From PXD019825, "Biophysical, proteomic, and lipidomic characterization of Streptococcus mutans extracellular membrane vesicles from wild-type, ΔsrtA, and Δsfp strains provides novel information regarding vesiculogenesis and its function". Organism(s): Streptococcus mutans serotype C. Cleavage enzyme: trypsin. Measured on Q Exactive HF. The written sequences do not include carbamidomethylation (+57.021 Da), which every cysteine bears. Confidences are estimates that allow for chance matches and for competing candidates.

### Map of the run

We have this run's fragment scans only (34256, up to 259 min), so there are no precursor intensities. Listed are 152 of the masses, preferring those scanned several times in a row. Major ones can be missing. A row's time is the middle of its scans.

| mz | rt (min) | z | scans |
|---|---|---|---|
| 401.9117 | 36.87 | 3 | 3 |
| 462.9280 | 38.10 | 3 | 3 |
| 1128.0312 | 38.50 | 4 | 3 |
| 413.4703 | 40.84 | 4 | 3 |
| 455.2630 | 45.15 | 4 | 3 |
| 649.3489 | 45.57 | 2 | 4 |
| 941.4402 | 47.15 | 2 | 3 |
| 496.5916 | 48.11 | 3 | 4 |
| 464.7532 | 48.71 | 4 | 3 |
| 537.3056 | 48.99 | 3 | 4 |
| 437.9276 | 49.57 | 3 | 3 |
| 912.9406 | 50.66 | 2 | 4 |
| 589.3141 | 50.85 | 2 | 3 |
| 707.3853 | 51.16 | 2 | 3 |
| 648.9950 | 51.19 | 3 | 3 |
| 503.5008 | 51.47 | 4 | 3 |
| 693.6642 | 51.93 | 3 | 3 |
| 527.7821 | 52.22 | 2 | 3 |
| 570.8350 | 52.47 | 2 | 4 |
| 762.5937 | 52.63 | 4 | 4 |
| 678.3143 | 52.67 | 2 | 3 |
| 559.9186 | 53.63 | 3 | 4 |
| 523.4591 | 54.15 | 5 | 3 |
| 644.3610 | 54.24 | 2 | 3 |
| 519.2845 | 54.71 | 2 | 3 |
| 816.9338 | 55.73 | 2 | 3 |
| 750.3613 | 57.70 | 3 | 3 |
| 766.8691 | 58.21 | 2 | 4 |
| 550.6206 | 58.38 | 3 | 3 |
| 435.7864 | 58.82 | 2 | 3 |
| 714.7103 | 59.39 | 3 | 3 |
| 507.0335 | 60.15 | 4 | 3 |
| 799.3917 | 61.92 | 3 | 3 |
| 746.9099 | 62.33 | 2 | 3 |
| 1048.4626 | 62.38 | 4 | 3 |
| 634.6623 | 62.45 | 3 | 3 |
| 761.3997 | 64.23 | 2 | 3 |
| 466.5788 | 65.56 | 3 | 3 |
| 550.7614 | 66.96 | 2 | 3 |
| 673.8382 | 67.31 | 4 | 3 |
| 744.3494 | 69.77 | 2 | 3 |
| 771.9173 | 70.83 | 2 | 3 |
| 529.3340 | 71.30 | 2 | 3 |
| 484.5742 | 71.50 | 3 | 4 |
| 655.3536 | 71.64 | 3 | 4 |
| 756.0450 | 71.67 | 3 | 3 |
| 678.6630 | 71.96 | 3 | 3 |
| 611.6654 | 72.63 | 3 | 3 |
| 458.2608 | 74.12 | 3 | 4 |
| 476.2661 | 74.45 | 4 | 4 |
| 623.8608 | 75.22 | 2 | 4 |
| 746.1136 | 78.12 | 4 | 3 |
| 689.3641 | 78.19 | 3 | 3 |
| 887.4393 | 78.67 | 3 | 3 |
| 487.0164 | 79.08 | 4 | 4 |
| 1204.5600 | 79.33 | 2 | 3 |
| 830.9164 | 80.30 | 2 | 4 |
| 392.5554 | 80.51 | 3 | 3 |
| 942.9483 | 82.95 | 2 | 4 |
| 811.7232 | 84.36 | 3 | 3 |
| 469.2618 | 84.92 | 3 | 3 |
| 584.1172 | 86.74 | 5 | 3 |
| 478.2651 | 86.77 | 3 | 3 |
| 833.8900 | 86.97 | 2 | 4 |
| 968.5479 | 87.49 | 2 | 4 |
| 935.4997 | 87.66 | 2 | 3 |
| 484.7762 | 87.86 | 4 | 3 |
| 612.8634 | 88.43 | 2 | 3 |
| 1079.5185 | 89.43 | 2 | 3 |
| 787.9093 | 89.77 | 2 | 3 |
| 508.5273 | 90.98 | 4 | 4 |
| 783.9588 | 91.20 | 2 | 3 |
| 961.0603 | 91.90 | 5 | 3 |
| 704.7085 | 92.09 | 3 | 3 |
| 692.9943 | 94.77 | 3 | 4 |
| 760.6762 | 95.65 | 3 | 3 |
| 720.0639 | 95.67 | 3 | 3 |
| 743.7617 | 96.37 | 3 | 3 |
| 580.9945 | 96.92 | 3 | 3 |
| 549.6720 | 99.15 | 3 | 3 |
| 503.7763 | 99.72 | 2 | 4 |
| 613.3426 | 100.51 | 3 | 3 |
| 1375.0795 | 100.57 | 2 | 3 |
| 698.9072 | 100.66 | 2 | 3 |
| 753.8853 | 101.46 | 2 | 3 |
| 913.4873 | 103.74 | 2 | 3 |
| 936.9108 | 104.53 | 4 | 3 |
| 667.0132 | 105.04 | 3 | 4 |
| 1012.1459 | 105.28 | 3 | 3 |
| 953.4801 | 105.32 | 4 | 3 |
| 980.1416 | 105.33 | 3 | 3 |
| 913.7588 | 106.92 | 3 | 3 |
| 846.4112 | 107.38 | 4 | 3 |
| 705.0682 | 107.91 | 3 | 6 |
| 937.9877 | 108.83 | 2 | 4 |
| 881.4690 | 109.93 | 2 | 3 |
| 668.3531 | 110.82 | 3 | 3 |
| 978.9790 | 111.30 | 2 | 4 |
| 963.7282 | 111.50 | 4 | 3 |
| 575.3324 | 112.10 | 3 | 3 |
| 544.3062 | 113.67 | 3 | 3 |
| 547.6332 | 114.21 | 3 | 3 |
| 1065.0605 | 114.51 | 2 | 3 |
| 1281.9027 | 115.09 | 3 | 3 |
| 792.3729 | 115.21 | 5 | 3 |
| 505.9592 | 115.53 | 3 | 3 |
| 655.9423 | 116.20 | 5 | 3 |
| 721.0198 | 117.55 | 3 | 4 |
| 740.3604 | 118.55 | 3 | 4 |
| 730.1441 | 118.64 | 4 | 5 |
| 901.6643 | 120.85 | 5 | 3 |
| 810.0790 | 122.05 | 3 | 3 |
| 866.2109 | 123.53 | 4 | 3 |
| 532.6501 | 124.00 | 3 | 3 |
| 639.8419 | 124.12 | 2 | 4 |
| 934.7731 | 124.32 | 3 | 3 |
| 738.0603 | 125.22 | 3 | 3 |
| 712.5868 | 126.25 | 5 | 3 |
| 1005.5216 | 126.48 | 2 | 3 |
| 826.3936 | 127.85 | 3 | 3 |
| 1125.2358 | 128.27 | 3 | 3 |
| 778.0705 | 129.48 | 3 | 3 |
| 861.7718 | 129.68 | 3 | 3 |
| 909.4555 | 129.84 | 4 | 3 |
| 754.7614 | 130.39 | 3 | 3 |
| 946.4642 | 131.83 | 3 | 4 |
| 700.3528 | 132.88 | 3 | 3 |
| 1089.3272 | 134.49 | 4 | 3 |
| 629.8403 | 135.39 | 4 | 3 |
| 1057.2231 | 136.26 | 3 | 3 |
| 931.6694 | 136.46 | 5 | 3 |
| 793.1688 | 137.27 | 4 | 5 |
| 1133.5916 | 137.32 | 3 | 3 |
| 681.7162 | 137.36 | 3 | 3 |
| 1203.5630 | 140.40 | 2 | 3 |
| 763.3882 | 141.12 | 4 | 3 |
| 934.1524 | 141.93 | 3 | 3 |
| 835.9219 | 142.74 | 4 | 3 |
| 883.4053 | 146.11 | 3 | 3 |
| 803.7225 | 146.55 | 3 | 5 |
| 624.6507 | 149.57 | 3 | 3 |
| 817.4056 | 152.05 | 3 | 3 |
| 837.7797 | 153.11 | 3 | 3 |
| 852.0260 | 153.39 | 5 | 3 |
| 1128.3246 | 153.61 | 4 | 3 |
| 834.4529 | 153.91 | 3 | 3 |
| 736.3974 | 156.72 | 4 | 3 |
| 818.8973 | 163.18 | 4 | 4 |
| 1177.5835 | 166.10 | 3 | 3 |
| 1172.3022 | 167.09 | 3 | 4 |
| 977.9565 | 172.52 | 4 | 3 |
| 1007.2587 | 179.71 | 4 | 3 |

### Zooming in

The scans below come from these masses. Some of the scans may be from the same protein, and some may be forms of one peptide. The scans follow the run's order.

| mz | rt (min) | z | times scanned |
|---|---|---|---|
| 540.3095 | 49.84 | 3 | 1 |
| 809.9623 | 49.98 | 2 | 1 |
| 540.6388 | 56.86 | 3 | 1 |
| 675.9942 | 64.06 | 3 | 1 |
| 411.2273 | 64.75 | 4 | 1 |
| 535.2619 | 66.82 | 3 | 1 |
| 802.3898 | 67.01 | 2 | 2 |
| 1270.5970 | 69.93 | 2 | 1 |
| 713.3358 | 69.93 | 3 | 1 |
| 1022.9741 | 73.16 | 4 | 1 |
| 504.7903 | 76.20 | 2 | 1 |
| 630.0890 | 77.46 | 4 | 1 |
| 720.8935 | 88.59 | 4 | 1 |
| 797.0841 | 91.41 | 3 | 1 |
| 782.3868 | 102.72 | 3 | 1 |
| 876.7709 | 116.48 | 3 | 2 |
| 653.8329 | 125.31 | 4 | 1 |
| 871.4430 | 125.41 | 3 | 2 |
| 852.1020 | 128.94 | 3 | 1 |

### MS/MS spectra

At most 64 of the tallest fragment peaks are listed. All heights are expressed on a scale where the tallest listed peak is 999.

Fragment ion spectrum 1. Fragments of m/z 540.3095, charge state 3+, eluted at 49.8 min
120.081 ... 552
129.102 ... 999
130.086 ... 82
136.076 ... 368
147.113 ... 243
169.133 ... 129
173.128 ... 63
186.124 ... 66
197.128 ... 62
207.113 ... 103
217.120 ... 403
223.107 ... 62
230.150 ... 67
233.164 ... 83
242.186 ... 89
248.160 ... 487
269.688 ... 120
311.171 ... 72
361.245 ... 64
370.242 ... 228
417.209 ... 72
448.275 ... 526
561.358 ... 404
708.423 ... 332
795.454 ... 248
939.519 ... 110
Call: LKQPVNGSSFISITK
Conf.: very high
Protein: Cation-transporting P-type ATPase (IGS65_000915, A0AAX1K2Q8)
Marked peaks:
* 120.081 = immonium F
* 129.102 = y1-H2O
* 130.086 = y1-NH3
* 147.113 = y1
* 169.133 = int(PV-CO)
* 197.128 = int(PV)
* 230.150 = y2-H2O
* 242.186 = b2
* 248.160 = y2
* 311.171 = int(PVN)
* 361.245 = y3
* 370.242 = b3
* 448.275 = y4
* 561.358 = y5
* 708.423 = y6
* 795.454 = y7
* 939.519 = y9

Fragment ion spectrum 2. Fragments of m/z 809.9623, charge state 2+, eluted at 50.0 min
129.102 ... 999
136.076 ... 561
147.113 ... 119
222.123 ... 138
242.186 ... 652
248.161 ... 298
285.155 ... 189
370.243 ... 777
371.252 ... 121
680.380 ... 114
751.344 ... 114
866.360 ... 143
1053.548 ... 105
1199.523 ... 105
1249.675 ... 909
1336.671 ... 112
Same neutral mass as scan 1, in a different charge state and at about the same time. Recurring here: scan 1's b2, b3, y1 and y2.
Call: LKQPVNGSSFISITK
Conf.: high
Protein: Cation-transporting P-type ATPase (IGS65_000915, A0AAX1K2Q8)
Marked peaks:
* 129.102 = y1-H2O
* 147.113 = y1
* 242.186 = b2
* 248.161 = y2
* 370.243 = b3
* 680.380 = y13-H2O^2+
* 1053.548 = y10
* 1249.675 = y12

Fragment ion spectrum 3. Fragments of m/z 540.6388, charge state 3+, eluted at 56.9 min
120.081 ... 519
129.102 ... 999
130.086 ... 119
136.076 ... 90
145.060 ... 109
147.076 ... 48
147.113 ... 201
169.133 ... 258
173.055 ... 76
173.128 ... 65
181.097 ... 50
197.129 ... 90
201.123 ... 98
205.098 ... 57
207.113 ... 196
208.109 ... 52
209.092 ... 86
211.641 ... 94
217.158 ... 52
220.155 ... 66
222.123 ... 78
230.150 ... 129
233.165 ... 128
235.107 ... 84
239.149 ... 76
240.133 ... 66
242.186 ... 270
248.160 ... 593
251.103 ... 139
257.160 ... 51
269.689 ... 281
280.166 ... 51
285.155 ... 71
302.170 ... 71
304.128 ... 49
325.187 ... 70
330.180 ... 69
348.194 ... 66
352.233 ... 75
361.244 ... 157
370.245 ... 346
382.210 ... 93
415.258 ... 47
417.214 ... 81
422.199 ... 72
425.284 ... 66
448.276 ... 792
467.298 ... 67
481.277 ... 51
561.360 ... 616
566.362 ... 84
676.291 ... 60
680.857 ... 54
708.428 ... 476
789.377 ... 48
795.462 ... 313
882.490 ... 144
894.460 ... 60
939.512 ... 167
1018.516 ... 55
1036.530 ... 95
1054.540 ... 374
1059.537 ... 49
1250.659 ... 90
Compared with scan 2, the neutral mass is about 0.98 Da heavier. Recurring here: scan 2's b2, b3, y1 and y2. Moved by the same mass: scan 2's y10 to 1054.540, y12 to 1250.659.
Call: LKQPVN(deam)GSSFISITK
Conf.: very high
Protein: Cation-transporting P-type ATPase (IGS65_000915, A0AAX1K2Q8)
Marked peaks:
* 120.081 = immonium F
* 129.102 = y1-H2O
* 130.086 = y1-NH3
* 145.060 = int(GS)
* 147.113 = y1
* 169.133 = int(PV-CO)
* 173.055 = int(N(deam)G)
* 173.128 = int(IS-CO)
* 197.129 = int(PV)
* 201.123 = int(IS)
* 207.113 = int(SF-CO)
* 230.150 = y2-H2O
* 235.107 = int(SF)
* 242.186 = b2
* 248.160 = y2
* 257.160 = int(KQ)
* 302.170 = int(SIT)
* 325.187 = int(QPV)
* 330.180 = int(SFI-H2O)
* 348.194 = int(SFI)
* 352.233 = b3-H2O
* 361.244 = y3
* 370.245 = b3
* 415.258 = int(ISIT)
* 448.276 = y4
* 467.298 = b4
* 561.360 = y5
* 566.362 = b5
* 680.857 = y13-H2O^2+
* 708.428 = y6
* 795.462 = y7
* 882.490 = y8
* 894.460 = b9-H2O
* 939.512 = y9
* 1036.530 = y10-H2O
* 1054.540 = y10
* 1059.537 = b10
* 1250.659 = y12

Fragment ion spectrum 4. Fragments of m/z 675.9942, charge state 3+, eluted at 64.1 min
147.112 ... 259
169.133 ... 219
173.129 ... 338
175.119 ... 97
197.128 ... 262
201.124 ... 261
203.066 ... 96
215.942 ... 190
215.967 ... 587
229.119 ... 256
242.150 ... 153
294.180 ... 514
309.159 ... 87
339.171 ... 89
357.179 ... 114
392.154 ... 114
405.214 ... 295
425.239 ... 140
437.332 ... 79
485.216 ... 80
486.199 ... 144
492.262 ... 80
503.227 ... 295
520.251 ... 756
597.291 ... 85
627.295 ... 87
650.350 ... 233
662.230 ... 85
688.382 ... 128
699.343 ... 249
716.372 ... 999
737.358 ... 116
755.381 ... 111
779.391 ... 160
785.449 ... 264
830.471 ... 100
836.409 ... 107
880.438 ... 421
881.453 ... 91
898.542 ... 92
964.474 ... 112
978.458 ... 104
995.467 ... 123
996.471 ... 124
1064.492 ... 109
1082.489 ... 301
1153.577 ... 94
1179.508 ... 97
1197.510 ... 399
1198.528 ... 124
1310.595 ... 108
Call: KNNYPVLDSDTENLEFK
Conf.: very high
Protein: Cation-transporting P-type ATPase (IGS65_000915, A0AAX1K2Q8)
Marked peaks:
* 147.112 = y1
* 169.133 = int(PV-CO)
* 197.128 = int(PV)
* 201.124 = int(LD-CO)
* 203.066 = int(DS)
* 229.119 = int(LD)
* 294.180 = y2
* 309.159 = b5^2+
* 339.171 = b3-H2O
* 357.179 = int(ENL)
* 392.154 = int(NNY)
* 405.214 = y3-H2O
* 425.239 = int(PVLD)
* 503.227 = b4-NH3
* 520.251 = b4
* 627.295 = int(PVLDSD)
* 650.350 = y5
* 699.343 = b6-NH3
* 716.372 = b6
* 779.391 = y6
* 880.438 = y7
* 995.467 = y8
* 996.471 = y8 M+1
* 1064.492 = y9-H2O
* 1082.489 = y9
* 1179.508 = y10-H2O
* 1197.510 = y10
* 1310.595 = y11

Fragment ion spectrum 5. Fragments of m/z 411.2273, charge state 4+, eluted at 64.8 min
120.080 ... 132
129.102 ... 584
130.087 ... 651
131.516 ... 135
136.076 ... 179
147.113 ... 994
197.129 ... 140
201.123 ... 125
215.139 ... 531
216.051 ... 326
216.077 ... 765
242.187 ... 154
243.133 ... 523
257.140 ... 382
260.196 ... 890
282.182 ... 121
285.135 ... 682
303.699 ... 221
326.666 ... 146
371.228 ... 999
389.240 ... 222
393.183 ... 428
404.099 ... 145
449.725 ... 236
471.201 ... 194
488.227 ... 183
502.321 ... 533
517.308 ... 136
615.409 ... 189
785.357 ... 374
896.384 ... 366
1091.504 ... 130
Call: HFADKADIELLEIK
Conf.: very high
Protein: NAD(P)H-dependent oxidoreductase (IGS65_002800, A0AAX1K3X4)
Marked peaks:
* 120.080 = immonium F
* 129.102 = y1-H2O
* 130.087 = y1-NH3
* 147.113 = y1
* 215.139 = int(IE-CO)
* 242.187 = y2-H2O
* 243.133 = int(IE)
* 257.140 = a2
* 260.196 = y2
* 285.135 = b2
* 326.666 = b6-H2O^2+
* 371.228 = y3-H2O
* 389.240 = y3
* 393.183 = b7^2+
* 449.725 = b8^2+
* 471.201 = b4
* 502.321 = y4
* 615.409 = y5
* 785.357 = b7

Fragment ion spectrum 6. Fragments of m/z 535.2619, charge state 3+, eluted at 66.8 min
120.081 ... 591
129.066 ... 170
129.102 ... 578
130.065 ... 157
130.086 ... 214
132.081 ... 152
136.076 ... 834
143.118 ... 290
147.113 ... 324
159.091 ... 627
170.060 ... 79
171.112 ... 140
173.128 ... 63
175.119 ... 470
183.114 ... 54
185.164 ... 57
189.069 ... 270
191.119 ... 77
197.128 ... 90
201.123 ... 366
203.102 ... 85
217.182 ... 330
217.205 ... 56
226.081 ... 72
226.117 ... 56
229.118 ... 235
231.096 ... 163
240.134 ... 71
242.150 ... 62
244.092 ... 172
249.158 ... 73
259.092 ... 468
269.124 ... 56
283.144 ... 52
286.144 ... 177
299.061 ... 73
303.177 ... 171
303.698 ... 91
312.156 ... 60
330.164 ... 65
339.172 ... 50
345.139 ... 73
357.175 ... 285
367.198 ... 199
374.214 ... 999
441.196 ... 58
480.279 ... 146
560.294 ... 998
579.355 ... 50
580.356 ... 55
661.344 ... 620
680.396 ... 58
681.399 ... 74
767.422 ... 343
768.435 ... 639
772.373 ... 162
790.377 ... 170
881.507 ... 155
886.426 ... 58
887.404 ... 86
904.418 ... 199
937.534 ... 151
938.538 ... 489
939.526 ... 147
Call: AGIDLTENETWAQR
Conf.: very high
Protein: Cation-transporting P-type ATPase (IGS65_000915, A0AAX1K2Q8)
Marked peaks:
* 129.066 = b2
* 159.091 = immonium W
* 175.119 = y1
* 242.150 = b3
* 303.177 = y2
* 312.156 = int(DLT-H2O)
* 330.164 = int(DLT)
* 339.172 = b4-H2O
* 345.139 = int(TEN)
* 357.175 = b4
* 374.214 = y3
* 560.294 = y4
* 661.344 = y5
* 772.373 = y6-H2O
* 790.377 = y6
* 886.426 = y7-H2O
* 887.404 = y7-NH3
* 904.418 = y7
Probable second peptide in the scan: MGISTVLGYK/2 at m/z 534.79, with y1 147.113, b2 189.069, y3 367.198, y4 480.279, y6 680.396, y9 937.534

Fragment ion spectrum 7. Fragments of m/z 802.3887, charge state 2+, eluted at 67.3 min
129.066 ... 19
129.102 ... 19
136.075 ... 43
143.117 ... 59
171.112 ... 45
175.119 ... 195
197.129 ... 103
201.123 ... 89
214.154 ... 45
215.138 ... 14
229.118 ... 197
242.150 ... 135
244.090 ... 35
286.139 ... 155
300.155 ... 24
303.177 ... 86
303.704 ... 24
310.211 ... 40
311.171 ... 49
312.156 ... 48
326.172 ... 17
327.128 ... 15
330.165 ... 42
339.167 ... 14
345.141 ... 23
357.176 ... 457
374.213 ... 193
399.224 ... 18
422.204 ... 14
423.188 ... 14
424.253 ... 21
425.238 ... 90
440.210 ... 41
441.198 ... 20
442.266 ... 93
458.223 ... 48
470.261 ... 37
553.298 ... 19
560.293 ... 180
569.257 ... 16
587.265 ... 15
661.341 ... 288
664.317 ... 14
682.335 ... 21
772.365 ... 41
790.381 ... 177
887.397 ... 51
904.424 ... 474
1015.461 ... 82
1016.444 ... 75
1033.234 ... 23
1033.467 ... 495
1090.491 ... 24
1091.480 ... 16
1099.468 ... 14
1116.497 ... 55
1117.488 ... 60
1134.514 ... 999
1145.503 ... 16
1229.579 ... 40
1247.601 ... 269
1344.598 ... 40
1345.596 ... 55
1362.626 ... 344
The same neutral mass as scan 6, in a different charge state and at about the same time. Recurring here: scan 6's b4, y1, y2, y3, y4, y5, y6 and y7.
Call: AGIDLTENETWAQR
Conf.: very high
Protein: Cation-transporting P-type ATPase (IGS65_000915, A0AAX1K2Q8)
Marked peaks:
* 129.066 = b2
* 143.117 = int(GI-CO)
* 171.112 = int(GI)
* 175.119 = y1
* 197.129 = int(LT-H2O)
* 201.123 = int(ID-CO)
* 214.154 = a3
* 215.138 = int(LT)
* 229.118 = int(ID)
* 242.150 = b3
* 244.090 = int(EN)
* 286.139 = int(GID)
* 303.177 = y2
* 312.156 = int(DLT-H2O)
* 327.128 = int(TEN-H2O)
* 330.165 = int(DLT)
* 339.167 = b4-H2O
* 345.141 = int(TEN)
* 357.176 = b4
* 374.213 = y3
* 399.224 = int(GIDL)
* 442.266 = a5
* 458.223 = int(LTEN)
* 470.261 = b5
* 553.298 = b6-H2O
* 560.293 = y4
* 661.341 = y5
* 682.335 = b7-H2O
* 790.381 = y6
* 887.397 = y7-NH3
* 904.424 = y7
* 1015.461 = y8-H2O
* 1016.444 = y8-NH3
* 1033.467 = y8
* 1116.497 = y9-H2O
* 1117.488 = y9-NH3
* 1134.514 = y9
* 1229.579 = y10-H2O
* 1247.601 = y10
* 1345.596 = y11-NH3
* 1362.626 = y11

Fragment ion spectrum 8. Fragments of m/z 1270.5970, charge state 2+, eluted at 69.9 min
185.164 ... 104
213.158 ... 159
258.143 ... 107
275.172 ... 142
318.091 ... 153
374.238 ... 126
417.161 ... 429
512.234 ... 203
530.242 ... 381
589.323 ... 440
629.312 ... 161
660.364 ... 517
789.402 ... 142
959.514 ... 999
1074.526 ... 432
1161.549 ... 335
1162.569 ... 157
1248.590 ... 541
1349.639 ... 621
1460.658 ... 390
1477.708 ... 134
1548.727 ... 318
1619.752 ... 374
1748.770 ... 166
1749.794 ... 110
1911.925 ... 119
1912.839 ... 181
Call: LVSDDVYEAAQTSSN(deam)GLEASQVQK
Conf.: very high
Protein: Cation-transporting P-type ATPase (IGS65_000915, A0AAX1K2Q8)
Marked peaks:
* 185.164 = a2
* 213.158 = b2
* 258.143 = y2-NH3
* 275.172 = y2
* 318.091 = int(SDD)
* 374.238 = y3
* 417.161 = int(VSDD)
* 512.234 = b5-H2O
* 530.242 = b5
* 589.323 = y5
* 629.312 = b6
* 660.364 = y6
* 789.402 = y7
* 959.514 = y9
* 1074.526 = y10
* 1161.549 = y11
* 1248.590 = y12
* 1349.639 = y13
* 1460.658 = y14-NH3
* 1477.708 = y14
* 1548.727 = y15
* 1619.752 = y16
* 1911.925 = y18

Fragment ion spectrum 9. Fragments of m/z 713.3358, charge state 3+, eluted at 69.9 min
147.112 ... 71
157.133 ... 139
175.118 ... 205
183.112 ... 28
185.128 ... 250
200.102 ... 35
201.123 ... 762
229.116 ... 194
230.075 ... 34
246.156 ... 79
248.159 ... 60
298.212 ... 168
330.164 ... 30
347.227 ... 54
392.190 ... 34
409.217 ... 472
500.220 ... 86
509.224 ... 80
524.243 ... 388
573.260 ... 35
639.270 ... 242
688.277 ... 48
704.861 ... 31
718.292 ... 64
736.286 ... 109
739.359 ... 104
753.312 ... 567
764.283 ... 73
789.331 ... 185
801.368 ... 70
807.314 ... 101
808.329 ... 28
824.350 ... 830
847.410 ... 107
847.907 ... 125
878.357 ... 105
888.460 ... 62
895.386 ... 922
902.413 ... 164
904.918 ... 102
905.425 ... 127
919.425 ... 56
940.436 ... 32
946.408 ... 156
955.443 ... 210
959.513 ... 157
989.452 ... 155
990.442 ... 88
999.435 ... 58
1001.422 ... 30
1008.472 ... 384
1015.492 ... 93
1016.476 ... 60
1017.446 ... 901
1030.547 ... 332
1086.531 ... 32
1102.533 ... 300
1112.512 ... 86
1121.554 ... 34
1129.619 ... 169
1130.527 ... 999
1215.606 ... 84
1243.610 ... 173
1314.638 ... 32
Call: DLTDTDREAILAANDDYAR
Conf.: very high
Protein: Cation-transporting P-type ATPase (IGS65_000915, A0AAX1K2Q8)
Marked peaks:
* 175.118 = y1
* 201.123 = a2
* 229.116 = b2
* 230.075 = int(ND)
* 246.156 = y2
* 330.164 = b3
* 392.190 = y3-NH3
* 409.217 = y3
* 500.220 = b9-H2O^2+
* 509.224 = b9^2+
* 524.243 = y4
* 639.270 = y5
* 736.286 = y6-NH3
* 753.312 = y6
* 824.350 = y7
* 847.410 = y15^2+
* 847.907 = y15^2+ M+1
* 878.357 = y8-NH3
* 895.386 = y8
* 904.918 = y16^2+
* 905.425 = y16^2+ M+1
* 946.408 = b8
* 955.443 = y17^2+
* 989.452 = a9
* 999.435 = b9-H2O
* 1008.472 = y9
* 1017.446 = b9
* 1102.533 = a10
* 1112.512 = b10-H2O
* 1121.554 = y10
* 1130.527 = b10
* 1243.610 = b11
* 1314.638 = b12
Probable second peptide in the scan: ALIVAANQDALSLK/2 at m/z 713.91, with y1 147.112, b2 185.128, b3 298.212, y3 347.227, y9 959.513, y10 1030.547, y11 1129.619

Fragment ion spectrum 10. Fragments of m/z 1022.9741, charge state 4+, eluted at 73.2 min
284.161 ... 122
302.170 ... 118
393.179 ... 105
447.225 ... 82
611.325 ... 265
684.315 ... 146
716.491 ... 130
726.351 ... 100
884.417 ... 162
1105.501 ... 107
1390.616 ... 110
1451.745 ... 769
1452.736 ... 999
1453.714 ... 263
Call: TGTLTQNEMTVNHVWTLNHEYEVTGQGYASDGHLER isolated at M+1
Conf.: very low
Competing matches: TGTLTQNEMTVN(deam)HVWTLNHEYEVTGQGYASDGHLER, very low; TGTLTQN(deam)EMTVNHVWTLNHEYEVTGQGYASDGHLER, very low; TGTLTQNEMTVNHVWTLN(deam)HEYEVTGQGYASDGHLER, very low
The extra dalton could be deamidation or an isotope peak.
Protein: Cation-transporting P-type ATPase (IGS65_000915, A0AAX1K2Q8), if the peptide is right
Marked peaks for the leading candidate:
* 611.325 = y5
* 726.351 = y6
* 884.417 = y8
* 1390.616 = y13

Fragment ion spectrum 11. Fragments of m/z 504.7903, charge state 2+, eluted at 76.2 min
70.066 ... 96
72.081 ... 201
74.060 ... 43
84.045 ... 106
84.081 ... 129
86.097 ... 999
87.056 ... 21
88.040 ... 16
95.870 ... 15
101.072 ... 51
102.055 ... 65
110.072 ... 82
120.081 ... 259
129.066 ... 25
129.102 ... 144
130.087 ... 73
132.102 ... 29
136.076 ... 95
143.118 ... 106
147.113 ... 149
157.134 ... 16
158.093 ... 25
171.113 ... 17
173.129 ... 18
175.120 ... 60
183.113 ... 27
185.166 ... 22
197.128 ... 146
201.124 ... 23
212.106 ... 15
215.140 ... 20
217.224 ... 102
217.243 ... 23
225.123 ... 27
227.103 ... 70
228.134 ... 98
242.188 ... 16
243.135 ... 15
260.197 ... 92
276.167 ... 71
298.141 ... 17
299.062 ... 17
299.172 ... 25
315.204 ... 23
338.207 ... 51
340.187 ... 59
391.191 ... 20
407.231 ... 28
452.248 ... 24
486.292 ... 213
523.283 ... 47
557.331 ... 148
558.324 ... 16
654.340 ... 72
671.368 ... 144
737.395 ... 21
Call: (pyro)-QILNAPEIK
Conf.: very high
Protein: NAD(P)H-dependent oxidoreductase (IGS65_002800, A0AAX1K3X4)
Marked peaks:
* 70.066 = immonium P
* 84.045 = a1
* 84.081 = immonium K-NH3
* 86.097 = immonium L/I
* 87.056 = immonium N
* 101.072 = immonium Q
* 102.055 = immonium E
* 129.102 = y1-H2O
* 130.087 = y1-NH3
* 147.113 = y1
* 197.128 = a2
* 215.140 = int(EI-CO)
* 225.123 = b2
* 227.103 = int(PE)
* 228.134 = int(LN)
* 242.188 = y2-H2O
* 243.135 = int(EI)
* 260.197 = y2
* 298.141 = int(APE)
* 299.172 = int(LNA)
* 338.207 = b3
* 340.187 = int(PEI)
* 452.248 = b4
* 486.292 = y4
* 523.283 = b5
* 557.331 = y5
* 654.340 = y6-NH3
* 671.368 = y6

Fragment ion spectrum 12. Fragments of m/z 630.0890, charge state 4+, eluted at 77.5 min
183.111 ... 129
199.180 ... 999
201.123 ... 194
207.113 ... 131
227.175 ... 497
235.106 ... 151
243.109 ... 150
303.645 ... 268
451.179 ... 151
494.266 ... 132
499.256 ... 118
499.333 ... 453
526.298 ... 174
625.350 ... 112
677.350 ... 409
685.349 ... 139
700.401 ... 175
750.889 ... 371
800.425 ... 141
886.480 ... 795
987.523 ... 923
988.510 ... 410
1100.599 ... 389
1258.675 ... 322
Call: IIFSTDLQVNQSALTGESNPVRK
Conf.: high
Protein: Cation-transporting P-type ATPase (IGS65_000915, A0AAX1K2Q8)
Marked peaks:
* 199.180 = a2
* 207.113 = int(FS-CO)
* 227.175 = b2
* 235.106 = int(FS)
* 243.109 = int(NQ)
* 451.179 = int(FSTD)
* 494.266 = y9^2+
* 499.333 = y4
* 677.350 = b6
* 685.349 = y13-NH3^2+
* 700.401 = y6
* 750.889 = y14^2+
* 800.425 = y15^2+
* 886.480 = y8
* 987.523 = y9
* 1100.599 = y10
* 1258.675 = y12

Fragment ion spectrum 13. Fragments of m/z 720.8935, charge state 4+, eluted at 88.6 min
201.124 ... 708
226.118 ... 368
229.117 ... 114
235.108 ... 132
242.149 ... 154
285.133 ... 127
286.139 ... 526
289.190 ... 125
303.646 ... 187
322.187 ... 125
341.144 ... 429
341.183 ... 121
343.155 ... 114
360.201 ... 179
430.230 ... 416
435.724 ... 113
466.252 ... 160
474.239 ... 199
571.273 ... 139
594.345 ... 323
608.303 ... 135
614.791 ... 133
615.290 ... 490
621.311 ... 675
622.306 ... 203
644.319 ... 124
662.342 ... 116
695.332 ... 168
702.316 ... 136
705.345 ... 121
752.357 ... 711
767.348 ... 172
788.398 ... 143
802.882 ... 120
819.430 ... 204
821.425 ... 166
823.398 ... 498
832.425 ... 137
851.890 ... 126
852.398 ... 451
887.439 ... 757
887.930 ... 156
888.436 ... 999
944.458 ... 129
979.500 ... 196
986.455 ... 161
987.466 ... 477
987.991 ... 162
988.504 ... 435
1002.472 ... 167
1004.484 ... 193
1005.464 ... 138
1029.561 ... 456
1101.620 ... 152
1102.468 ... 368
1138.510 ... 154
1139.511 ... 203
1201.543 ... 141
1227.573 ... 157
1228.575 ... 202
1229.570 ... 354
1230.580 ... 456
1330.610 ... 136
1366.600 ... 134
Call: HFADKADIELLEIKDIPIFNKPADK
Conf.: low
Protein: NAD(P)H-dependent oxidoreductase (IGS65_002800, A0AAX1K3X4), if the peptide is right
Marked peaks:
* 285.133 = b2
* 430.230 = y4
* 767.348 = b7-H2O
* 819.430 = y7
* 1029.561 = y9
Probable second peptide in the scan: SVDSSIQIQVDYAGSFGDAAK/3 at m/z 720.02, with y6 608.303, y7 695.332, y8 752.357, y9 823.398, y10 986.455

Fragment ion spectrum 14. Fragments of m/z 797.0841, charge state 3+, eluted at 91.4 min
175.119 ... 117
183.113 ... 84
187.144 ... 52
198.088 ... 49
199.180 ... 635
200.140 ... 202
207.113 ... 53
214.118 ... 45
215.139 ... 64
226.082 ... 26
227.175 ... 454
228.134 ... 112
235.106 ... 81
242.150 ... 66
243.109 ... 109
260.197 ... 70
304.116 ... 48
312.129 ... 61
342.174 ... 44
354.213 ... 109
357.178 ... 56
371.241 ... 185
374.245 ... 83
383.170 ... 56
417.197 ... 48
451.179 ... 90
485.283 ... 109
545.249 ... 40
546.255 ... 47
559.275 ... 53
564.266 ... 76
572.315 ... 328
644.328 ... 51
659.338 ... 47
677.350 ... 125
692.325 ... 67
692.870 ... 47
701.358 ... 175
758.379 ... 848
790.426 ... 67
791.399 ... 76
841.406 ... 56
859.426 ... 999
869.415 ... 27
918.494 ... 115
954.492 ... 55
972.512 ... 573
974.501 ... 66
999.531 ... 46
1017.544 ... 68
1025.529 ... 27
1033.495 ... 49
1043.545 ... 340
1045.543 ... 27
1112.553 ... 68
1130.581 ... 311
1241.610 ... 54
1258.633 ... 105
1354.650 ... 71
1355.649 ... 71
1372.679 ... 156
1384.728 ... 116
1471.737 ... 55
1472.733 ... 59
Against scan 12, this peptide measures about 128.10 Da lighter. Shared peaks include that scan's b2 and b6. Shifted by that mass: scan 12's y4 to 371.241 (y3 here), y6 to 572.315 (y5 here), y8 to 758.379 (y7 here), y9 to 859.426 (y8 here), y10 to 972.512 (y9 here).
Call: IIFSTDLQVNQSALTGESNPVR
Conf.: very high
Protein: Cation-transporting P-type ATPase (IGS65_000915, A0AAX1K2Q8)
Marked peaks:
* 175.119 = y1
* 187.144 = int(LT-CO)
* 199.180 = a2
* 200.140 = int(QV-CO)
* 207.113 = int(FS-CO)
* 214.118 = int(VN)
* 215.139 = int(LT)
* 227.175 = b2
* 228.134 = int(QV)
* 235.106 = int(FS)
* 242.150 = int(LQ)
* 243.109 = int(NQ)
* 304.116 = int(STD)
* 342.174 = y6-H2O^2+
* 354.213 = y3-NH3
* 357.178 = int(DLQ)
* 371.241 = y3
* 374.245 = b3
* 417.197 = int(STDL)
* 451.179 = int(FSTD)
* 485.283 = y4
* 572.315 = y5
* 659.338 = b6-H2O
* 677.350 = b6
* 701.358 = y6
* 758.379 = y7
* 859.426 = y8
* 918.494 = b8
* 954.492 = y9-H2O
* 972.512 = y9
* 1025.529 = y10-H2O
* 1043.545 = y10
* 1130.581 = y11
* 1241.610 = y12-NH3
* 1258.633 = y12
* 1355.649 = y13-NH3
* 1372.679 = y13
* 1471.737 = y14
* 1472.733 = y14 M+1

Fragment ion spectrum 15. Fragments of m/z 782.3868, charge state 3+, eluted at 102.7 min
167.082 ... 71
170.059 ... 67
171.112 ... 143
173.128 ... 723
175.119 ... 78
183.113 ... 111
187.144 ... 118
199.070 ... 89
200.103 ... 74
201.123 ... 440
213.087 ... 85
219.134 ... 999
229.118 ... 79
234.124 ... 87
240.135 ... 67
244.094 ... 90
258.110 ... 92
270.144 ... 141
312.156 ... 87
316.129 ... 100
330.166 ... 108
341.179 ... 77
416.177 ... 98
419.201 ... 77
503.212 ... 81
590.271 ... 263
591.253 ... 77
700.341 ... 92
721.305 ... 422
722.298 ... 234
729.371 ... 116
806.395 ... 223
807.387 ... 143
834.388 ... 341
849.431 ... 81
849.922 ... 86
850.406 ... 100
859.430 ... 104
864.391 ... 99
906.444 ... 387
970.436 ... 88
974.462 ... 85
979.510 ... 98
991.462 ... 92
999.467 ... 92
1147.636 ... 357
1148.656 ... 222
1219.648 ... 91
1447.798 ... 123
Call: LSSAQELLHKEAENFNWESL
Conf.: high
Protein: NAD(P)H-dependent oxidoreductase (IGS65_002800, A0AAX1K3X4)
Marked peaks:
* 173.128 = a2
* 183.113 = b2-H2O
* 200.103 = int(AQ)
* 201.123 = b2
* 219.134 = y2
* 244.094 = int(EN)
* 270.144 = b3-H2O
* 316.129 = int(WE)
* 330.166 = y3-H2O
* 341.179 = b4-H2O
* 416.177 = int(SAQE)
* 729.371 = b7
* 849.431 = b15^2+
* 906.444 = b16^2+
* 979.510 = b9
* 1219.648 = b11-NH3

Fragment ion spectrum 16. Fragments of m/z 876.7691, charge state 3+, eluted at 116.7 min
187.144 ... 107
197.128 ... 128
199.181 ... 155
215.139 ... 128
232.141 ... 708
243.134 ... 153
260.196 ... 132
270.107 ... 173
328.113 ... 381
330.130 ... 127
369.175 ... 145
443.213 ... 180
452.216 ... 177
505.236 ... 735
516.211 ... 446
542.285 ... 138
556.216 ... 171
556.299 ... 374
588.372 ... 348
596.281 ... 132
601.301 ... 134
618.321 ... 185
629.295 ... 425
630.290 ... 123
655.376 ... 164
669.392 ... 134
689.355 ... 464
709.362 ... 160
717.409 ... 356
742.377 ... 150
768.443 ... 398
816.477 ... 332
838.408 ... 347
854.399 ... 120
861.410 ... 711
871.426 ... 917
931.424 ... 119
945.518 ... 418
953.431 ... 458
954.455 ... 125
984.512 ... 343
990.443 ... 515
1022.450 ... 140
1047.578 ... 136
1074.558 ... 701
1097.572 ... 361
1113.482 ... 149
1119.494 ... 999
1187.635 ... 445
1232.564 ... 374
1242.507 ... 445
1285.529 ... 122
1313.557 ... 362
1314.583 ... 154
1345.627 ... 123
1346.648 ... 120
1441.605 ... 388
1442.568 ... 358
Call: ILAEELVPGDVM(ox)LIEEGDAISADGR
Conf.: high
Protein: Cation-transporting P-type ATPase (IGS65_000915, A0AAX1K2Q8)
Marked peaks:
* 199.181 = a2
* 232.141 = y2
* 270.107 = int(PGD)
* 330.130 = int(AEE)
* 369.175 = int(VPGD)
* 443.213 = int(LAEE)
* 505.236 = y5
* 516.211 = int(PGDVM(ox))
* 556.299 = b5
* 601.301 = y6-NH3
* 618.321 = y6
* 629.295 = int(PGDVM(ox)L)
* 669.392 = b6
* 689.355 = y7
* 768.443 = b7
* 861.410 = y9
* 990.443 = y10
* 1119.494 = y11
* 1232.564 = y12
Probable second peptide in the scan: YRFELEDCEAQLEEVETNLLK/3 at m/z 876.76, with y2 260.196, y5 588.372, b4 596.281, b6 838.408, b9 1242.507, b10 1313.557, b11 1441.605

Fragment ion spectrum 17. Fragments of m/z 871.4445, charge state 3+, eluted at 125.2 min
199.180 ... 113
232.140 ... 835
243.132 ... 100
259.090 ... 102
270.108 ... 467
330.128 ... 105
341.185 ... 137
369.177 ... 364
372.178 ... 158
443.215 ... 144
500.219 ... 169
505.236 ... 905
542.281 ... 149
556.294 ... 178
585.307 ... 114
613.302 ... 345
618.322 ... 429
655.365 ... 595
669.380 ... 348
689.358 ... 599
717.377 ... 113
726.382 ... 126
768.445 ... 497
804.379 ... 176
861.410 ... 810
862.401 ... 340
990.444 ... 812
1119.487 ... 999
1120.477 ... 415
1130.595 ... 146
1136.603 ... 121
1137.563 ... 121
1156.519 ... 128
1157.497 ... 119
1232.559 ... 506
Against scan 16, the neutral mass is about 15.97 Da lighter. The peaks in common include scan 16's y2, y5, y6, y7, y9, y10, y11 and y12.
Call: ILAEELVPGDVMLIEEGDAISADGR
Conf.: very high
Protein: Cation-transporting P-type ATPase (IGS65_000915, A0AAX1K2Q8)
Marked peaks:
* 199.180 = a2
* 232.140 = y2
* 243.132 = int(EL)
* 259.090 = int(EE)
* 270.108 = int(PGD)
* 330.128 = int(AEE)
* 369.177 = int(VPGD)
* 372.178 = int(EEL)
* 443.215 = int(LAEE)
* 500.219 = int(PGDVM)
* 505.236 = y5
* 556.294 = b5
* 613.302 = int(PGDVML)
* 618.322 = y6
* 669.380 = b6
* 689.358 = y7
* 768.445 = b7
* 804.379 = y8
* 861.410 = y9
* 990.444 = y10
* 1119.487 = y11
* 1136.603 = b11
* 1232.559 = y12

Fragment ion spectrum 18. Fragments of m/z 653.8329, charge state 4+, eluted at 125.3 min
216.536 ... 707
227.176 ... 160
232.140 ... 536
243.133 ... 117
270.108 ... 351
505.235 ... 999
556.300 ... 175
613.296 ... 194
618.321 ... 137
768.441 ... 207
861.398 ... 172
The same neutral mass as scan 17, in a different charge state and at about the same time. The peaks in common include that scan's b5, b7, y2, y5, y6 and y9.
Call: ILAEELVPGDVMLIEEGDAISADGR
Conf.: high
Protein: Cation-transporting P-type ATPase (IGS65_000915, A0AAX1K2Q8)
Marked peaks:
* 227.176 = b2
* 232.140 = y2
* 243.133 = int(EL)
* 270.108 = int(PGD)
* 505.235 = y5
* 556.300 = b5
* 618.321 = y6
* 768.441 = b7
* 861.398 = y9

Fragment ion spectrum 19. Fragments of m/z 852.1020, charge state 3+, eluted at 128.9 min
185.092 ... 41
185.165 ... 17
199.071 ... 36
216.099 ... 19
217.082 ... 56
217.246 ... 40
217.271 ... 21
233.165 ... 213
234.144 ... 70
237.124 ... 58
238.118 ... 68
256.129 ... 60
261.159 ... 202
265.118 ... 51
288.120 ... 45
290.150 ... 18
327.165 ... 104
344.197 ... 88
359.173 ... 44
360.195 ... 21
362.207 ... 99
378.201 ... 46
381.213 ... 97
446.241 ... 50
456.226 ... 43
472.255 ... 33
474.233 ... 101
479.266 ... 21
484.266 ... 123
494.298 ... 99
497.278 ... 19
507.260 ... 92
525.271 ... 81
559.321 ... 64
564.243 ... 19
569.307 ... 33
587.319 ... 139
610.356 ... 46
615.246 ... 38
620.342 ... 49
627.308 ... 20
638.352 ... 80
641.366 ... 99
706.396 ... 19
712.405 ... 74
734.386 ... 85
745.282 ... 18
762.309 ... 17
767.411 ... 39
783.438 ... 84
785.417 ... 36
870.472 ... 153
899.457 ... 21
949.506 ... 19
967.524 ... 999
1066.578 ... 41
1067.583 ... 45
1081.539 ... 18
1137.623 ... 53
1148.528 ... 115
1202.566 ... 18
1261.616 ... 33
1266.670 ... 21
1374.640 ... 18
Call: FLTYIFNSNTSEAVPSAAFLFSK
Conf.: very high
Protein: Cation-transporting P-type ATPase (IGS65_000915, A0AAX1K2Q8)
Marked peaks:
* 185.092 = int(PS)
* 199.071 = int(SE-H2O)
* 216.099 = int(NT)
* 217.082 = int(SE)
* 233.165 = a2
* 234.144 = y2
* 237.124 = int(TY-CO)
* 238.118 = int(PSA-H2O)
* 256.129 = int(PSA)
* 261.159 = b2
* 265.118 = int(TY)
* 288.120 = int(SEA)
* 290.150 = int(AAF)
* 327.165 = int(PSAA)
* 344.197 = b3-H2O
* 362.207 = b3
* 378.201 = int(LTY)
* 381.213 = y3
* 474.233 = int(PSAAF)
* 479.266 = int(AFLF)
* 484.266 = y9^2+
* 494.298 = y4
* 497.278 = a4
* 507.260 = b4-H2O
* 525.271 = b4
* 587.319 = int(PSAAFL)
* 610.356 = a5
* 620.342 = b5-H2O
* 638.352 = b5
* 641.366 = y5
* 712.405 = y6
* 767.411 = b6-H2O
* 783.438 = y7
* 785.417 = b6
* 870.472 = y8
* 899.457 = b7
* 949.506 = y9-H2O
* 967.524 = y9
* 1137.623 = y11
* 1266.670 = y12

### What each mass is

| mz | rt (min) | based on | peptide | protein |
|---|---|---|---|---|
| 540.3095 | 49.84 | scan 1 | LKQPVNGSSFISITK | Cation-transporting P-type ATPase (A0AAX1K2Q8) |
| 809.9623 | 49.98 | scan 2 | LKQPVNGSSFISITK | Cation-transporting P-type ATPase (A0AAX1K2Q8) |
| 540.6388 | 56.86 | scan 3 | LKQPVN(deam)GSSFISITK | Cation-transporting P-type ATPase (A0AAX1K2Q8) |
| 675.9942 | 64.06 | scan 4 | KNNYPVLDSDTENLEFK | Cation-transporting P-type ATPase (A0AAX1K2Q8) |
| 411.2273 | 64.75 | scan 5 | HFADKADIELLEIK | NAD(P)H-dependent oxidoreductase (A0AAX1K3X4) |
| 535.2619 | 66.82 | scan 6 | AGIDLTENETWAQR | Cation-transporting P-type ATPase (A0AAX1K2Q8) |
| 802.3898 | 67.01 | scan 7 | AGIDLTENETWAQR | Cation-transporting P-type ATPase (A0AAX1K2Q8) |
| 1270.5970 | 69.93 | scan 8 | LVSDDVYEAAQTSSN(deam)GLEASQVQK | Cation-transporting P-type ATPase (A0AAX1K2Q8) |
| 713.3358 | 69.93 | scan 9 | DLTDTDREAILAANDDYAR | Cation-transporting P-type ATPase (A0AAX1K2Q8) |
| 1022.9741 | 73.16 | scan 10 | TGTLTQNEMTVNHVWTLNHEYEVTGQGYASDGHLER isolated at M+1 (only a guess) | Cation-transporting P-type ATPase (A0AAX1K2Q8), if the peptide is right |
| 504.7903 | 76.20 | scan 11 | (pyro)-QILNAPEIK | NAD(P)H-dependent oxidoreductase (A0AAX1K3X4) |
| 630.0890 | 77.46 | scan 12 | IIFSTDLQVNQSALTGESNPVRK | Cation-transporting P-type ATPase (A0AAX1K2Q8) |
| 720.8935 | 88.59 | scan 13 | HFADKADIELLEIKDIPIFNKPADK (uncertain) | NAD(P)H-dependent oxidoreductase (A0AAX1K3X4), if the peptide is right |
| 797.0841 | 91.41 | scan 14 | IIFSTDLQVNQSALTGESNPVR | Cation-transporting P-type ATPase (A0AAX1K2Q8) |
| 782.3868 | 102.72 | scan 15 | LSSAQELLHKEAENFNWESL | NAD(P)H-dependent oxidoreductase (A0AAX1K3X4) |
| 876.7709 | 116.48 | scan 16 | ILAEELVPGDVM(ox)LIEEGDAISADGR | Cation-transporting P-type ATPase (A0AAX1K2Q8) |
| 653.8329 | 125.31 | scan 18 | ILAEELVPGDVMLIEEGDAISADGR | Cation-transporting P-type ATPase (A0AAX1K2Q8) |
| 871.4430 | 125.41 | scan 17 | ILAEELVPGDVMLIEEGDAISADGR | Cation-transporting P-type ATPase (A0AAX1K2Q8) |
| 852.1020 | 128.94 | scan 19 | FLTYIFNSNTSEAVPSAAFLFSK | Cation-transporting P-type ATPase (A0AAX1K2Q8) |

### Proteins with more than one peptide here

- Scans 1, 2, 3, 4, 6, 7, 8, 9, 12, 14, 16, 17, 18 and 19: 9 peptides of Cation-transporting P-type ATPase (IGS65_000915, A0AAX1K2Q8). These scans cover residues 15-38, 135-198, 428-441, 460-474, 495-513 and 715-737 of its 930 residues. Scan 10 may belong here too.
- Scans 5, 11 and 15: 3 peptides of NAD(P)H-dependent oxidoreductase (IGS65_002800, A0AAX1K3X4). These scans cover residues 26-39, 124-132 and 181-200 of its 200 residues. Scan 13 may belong here too.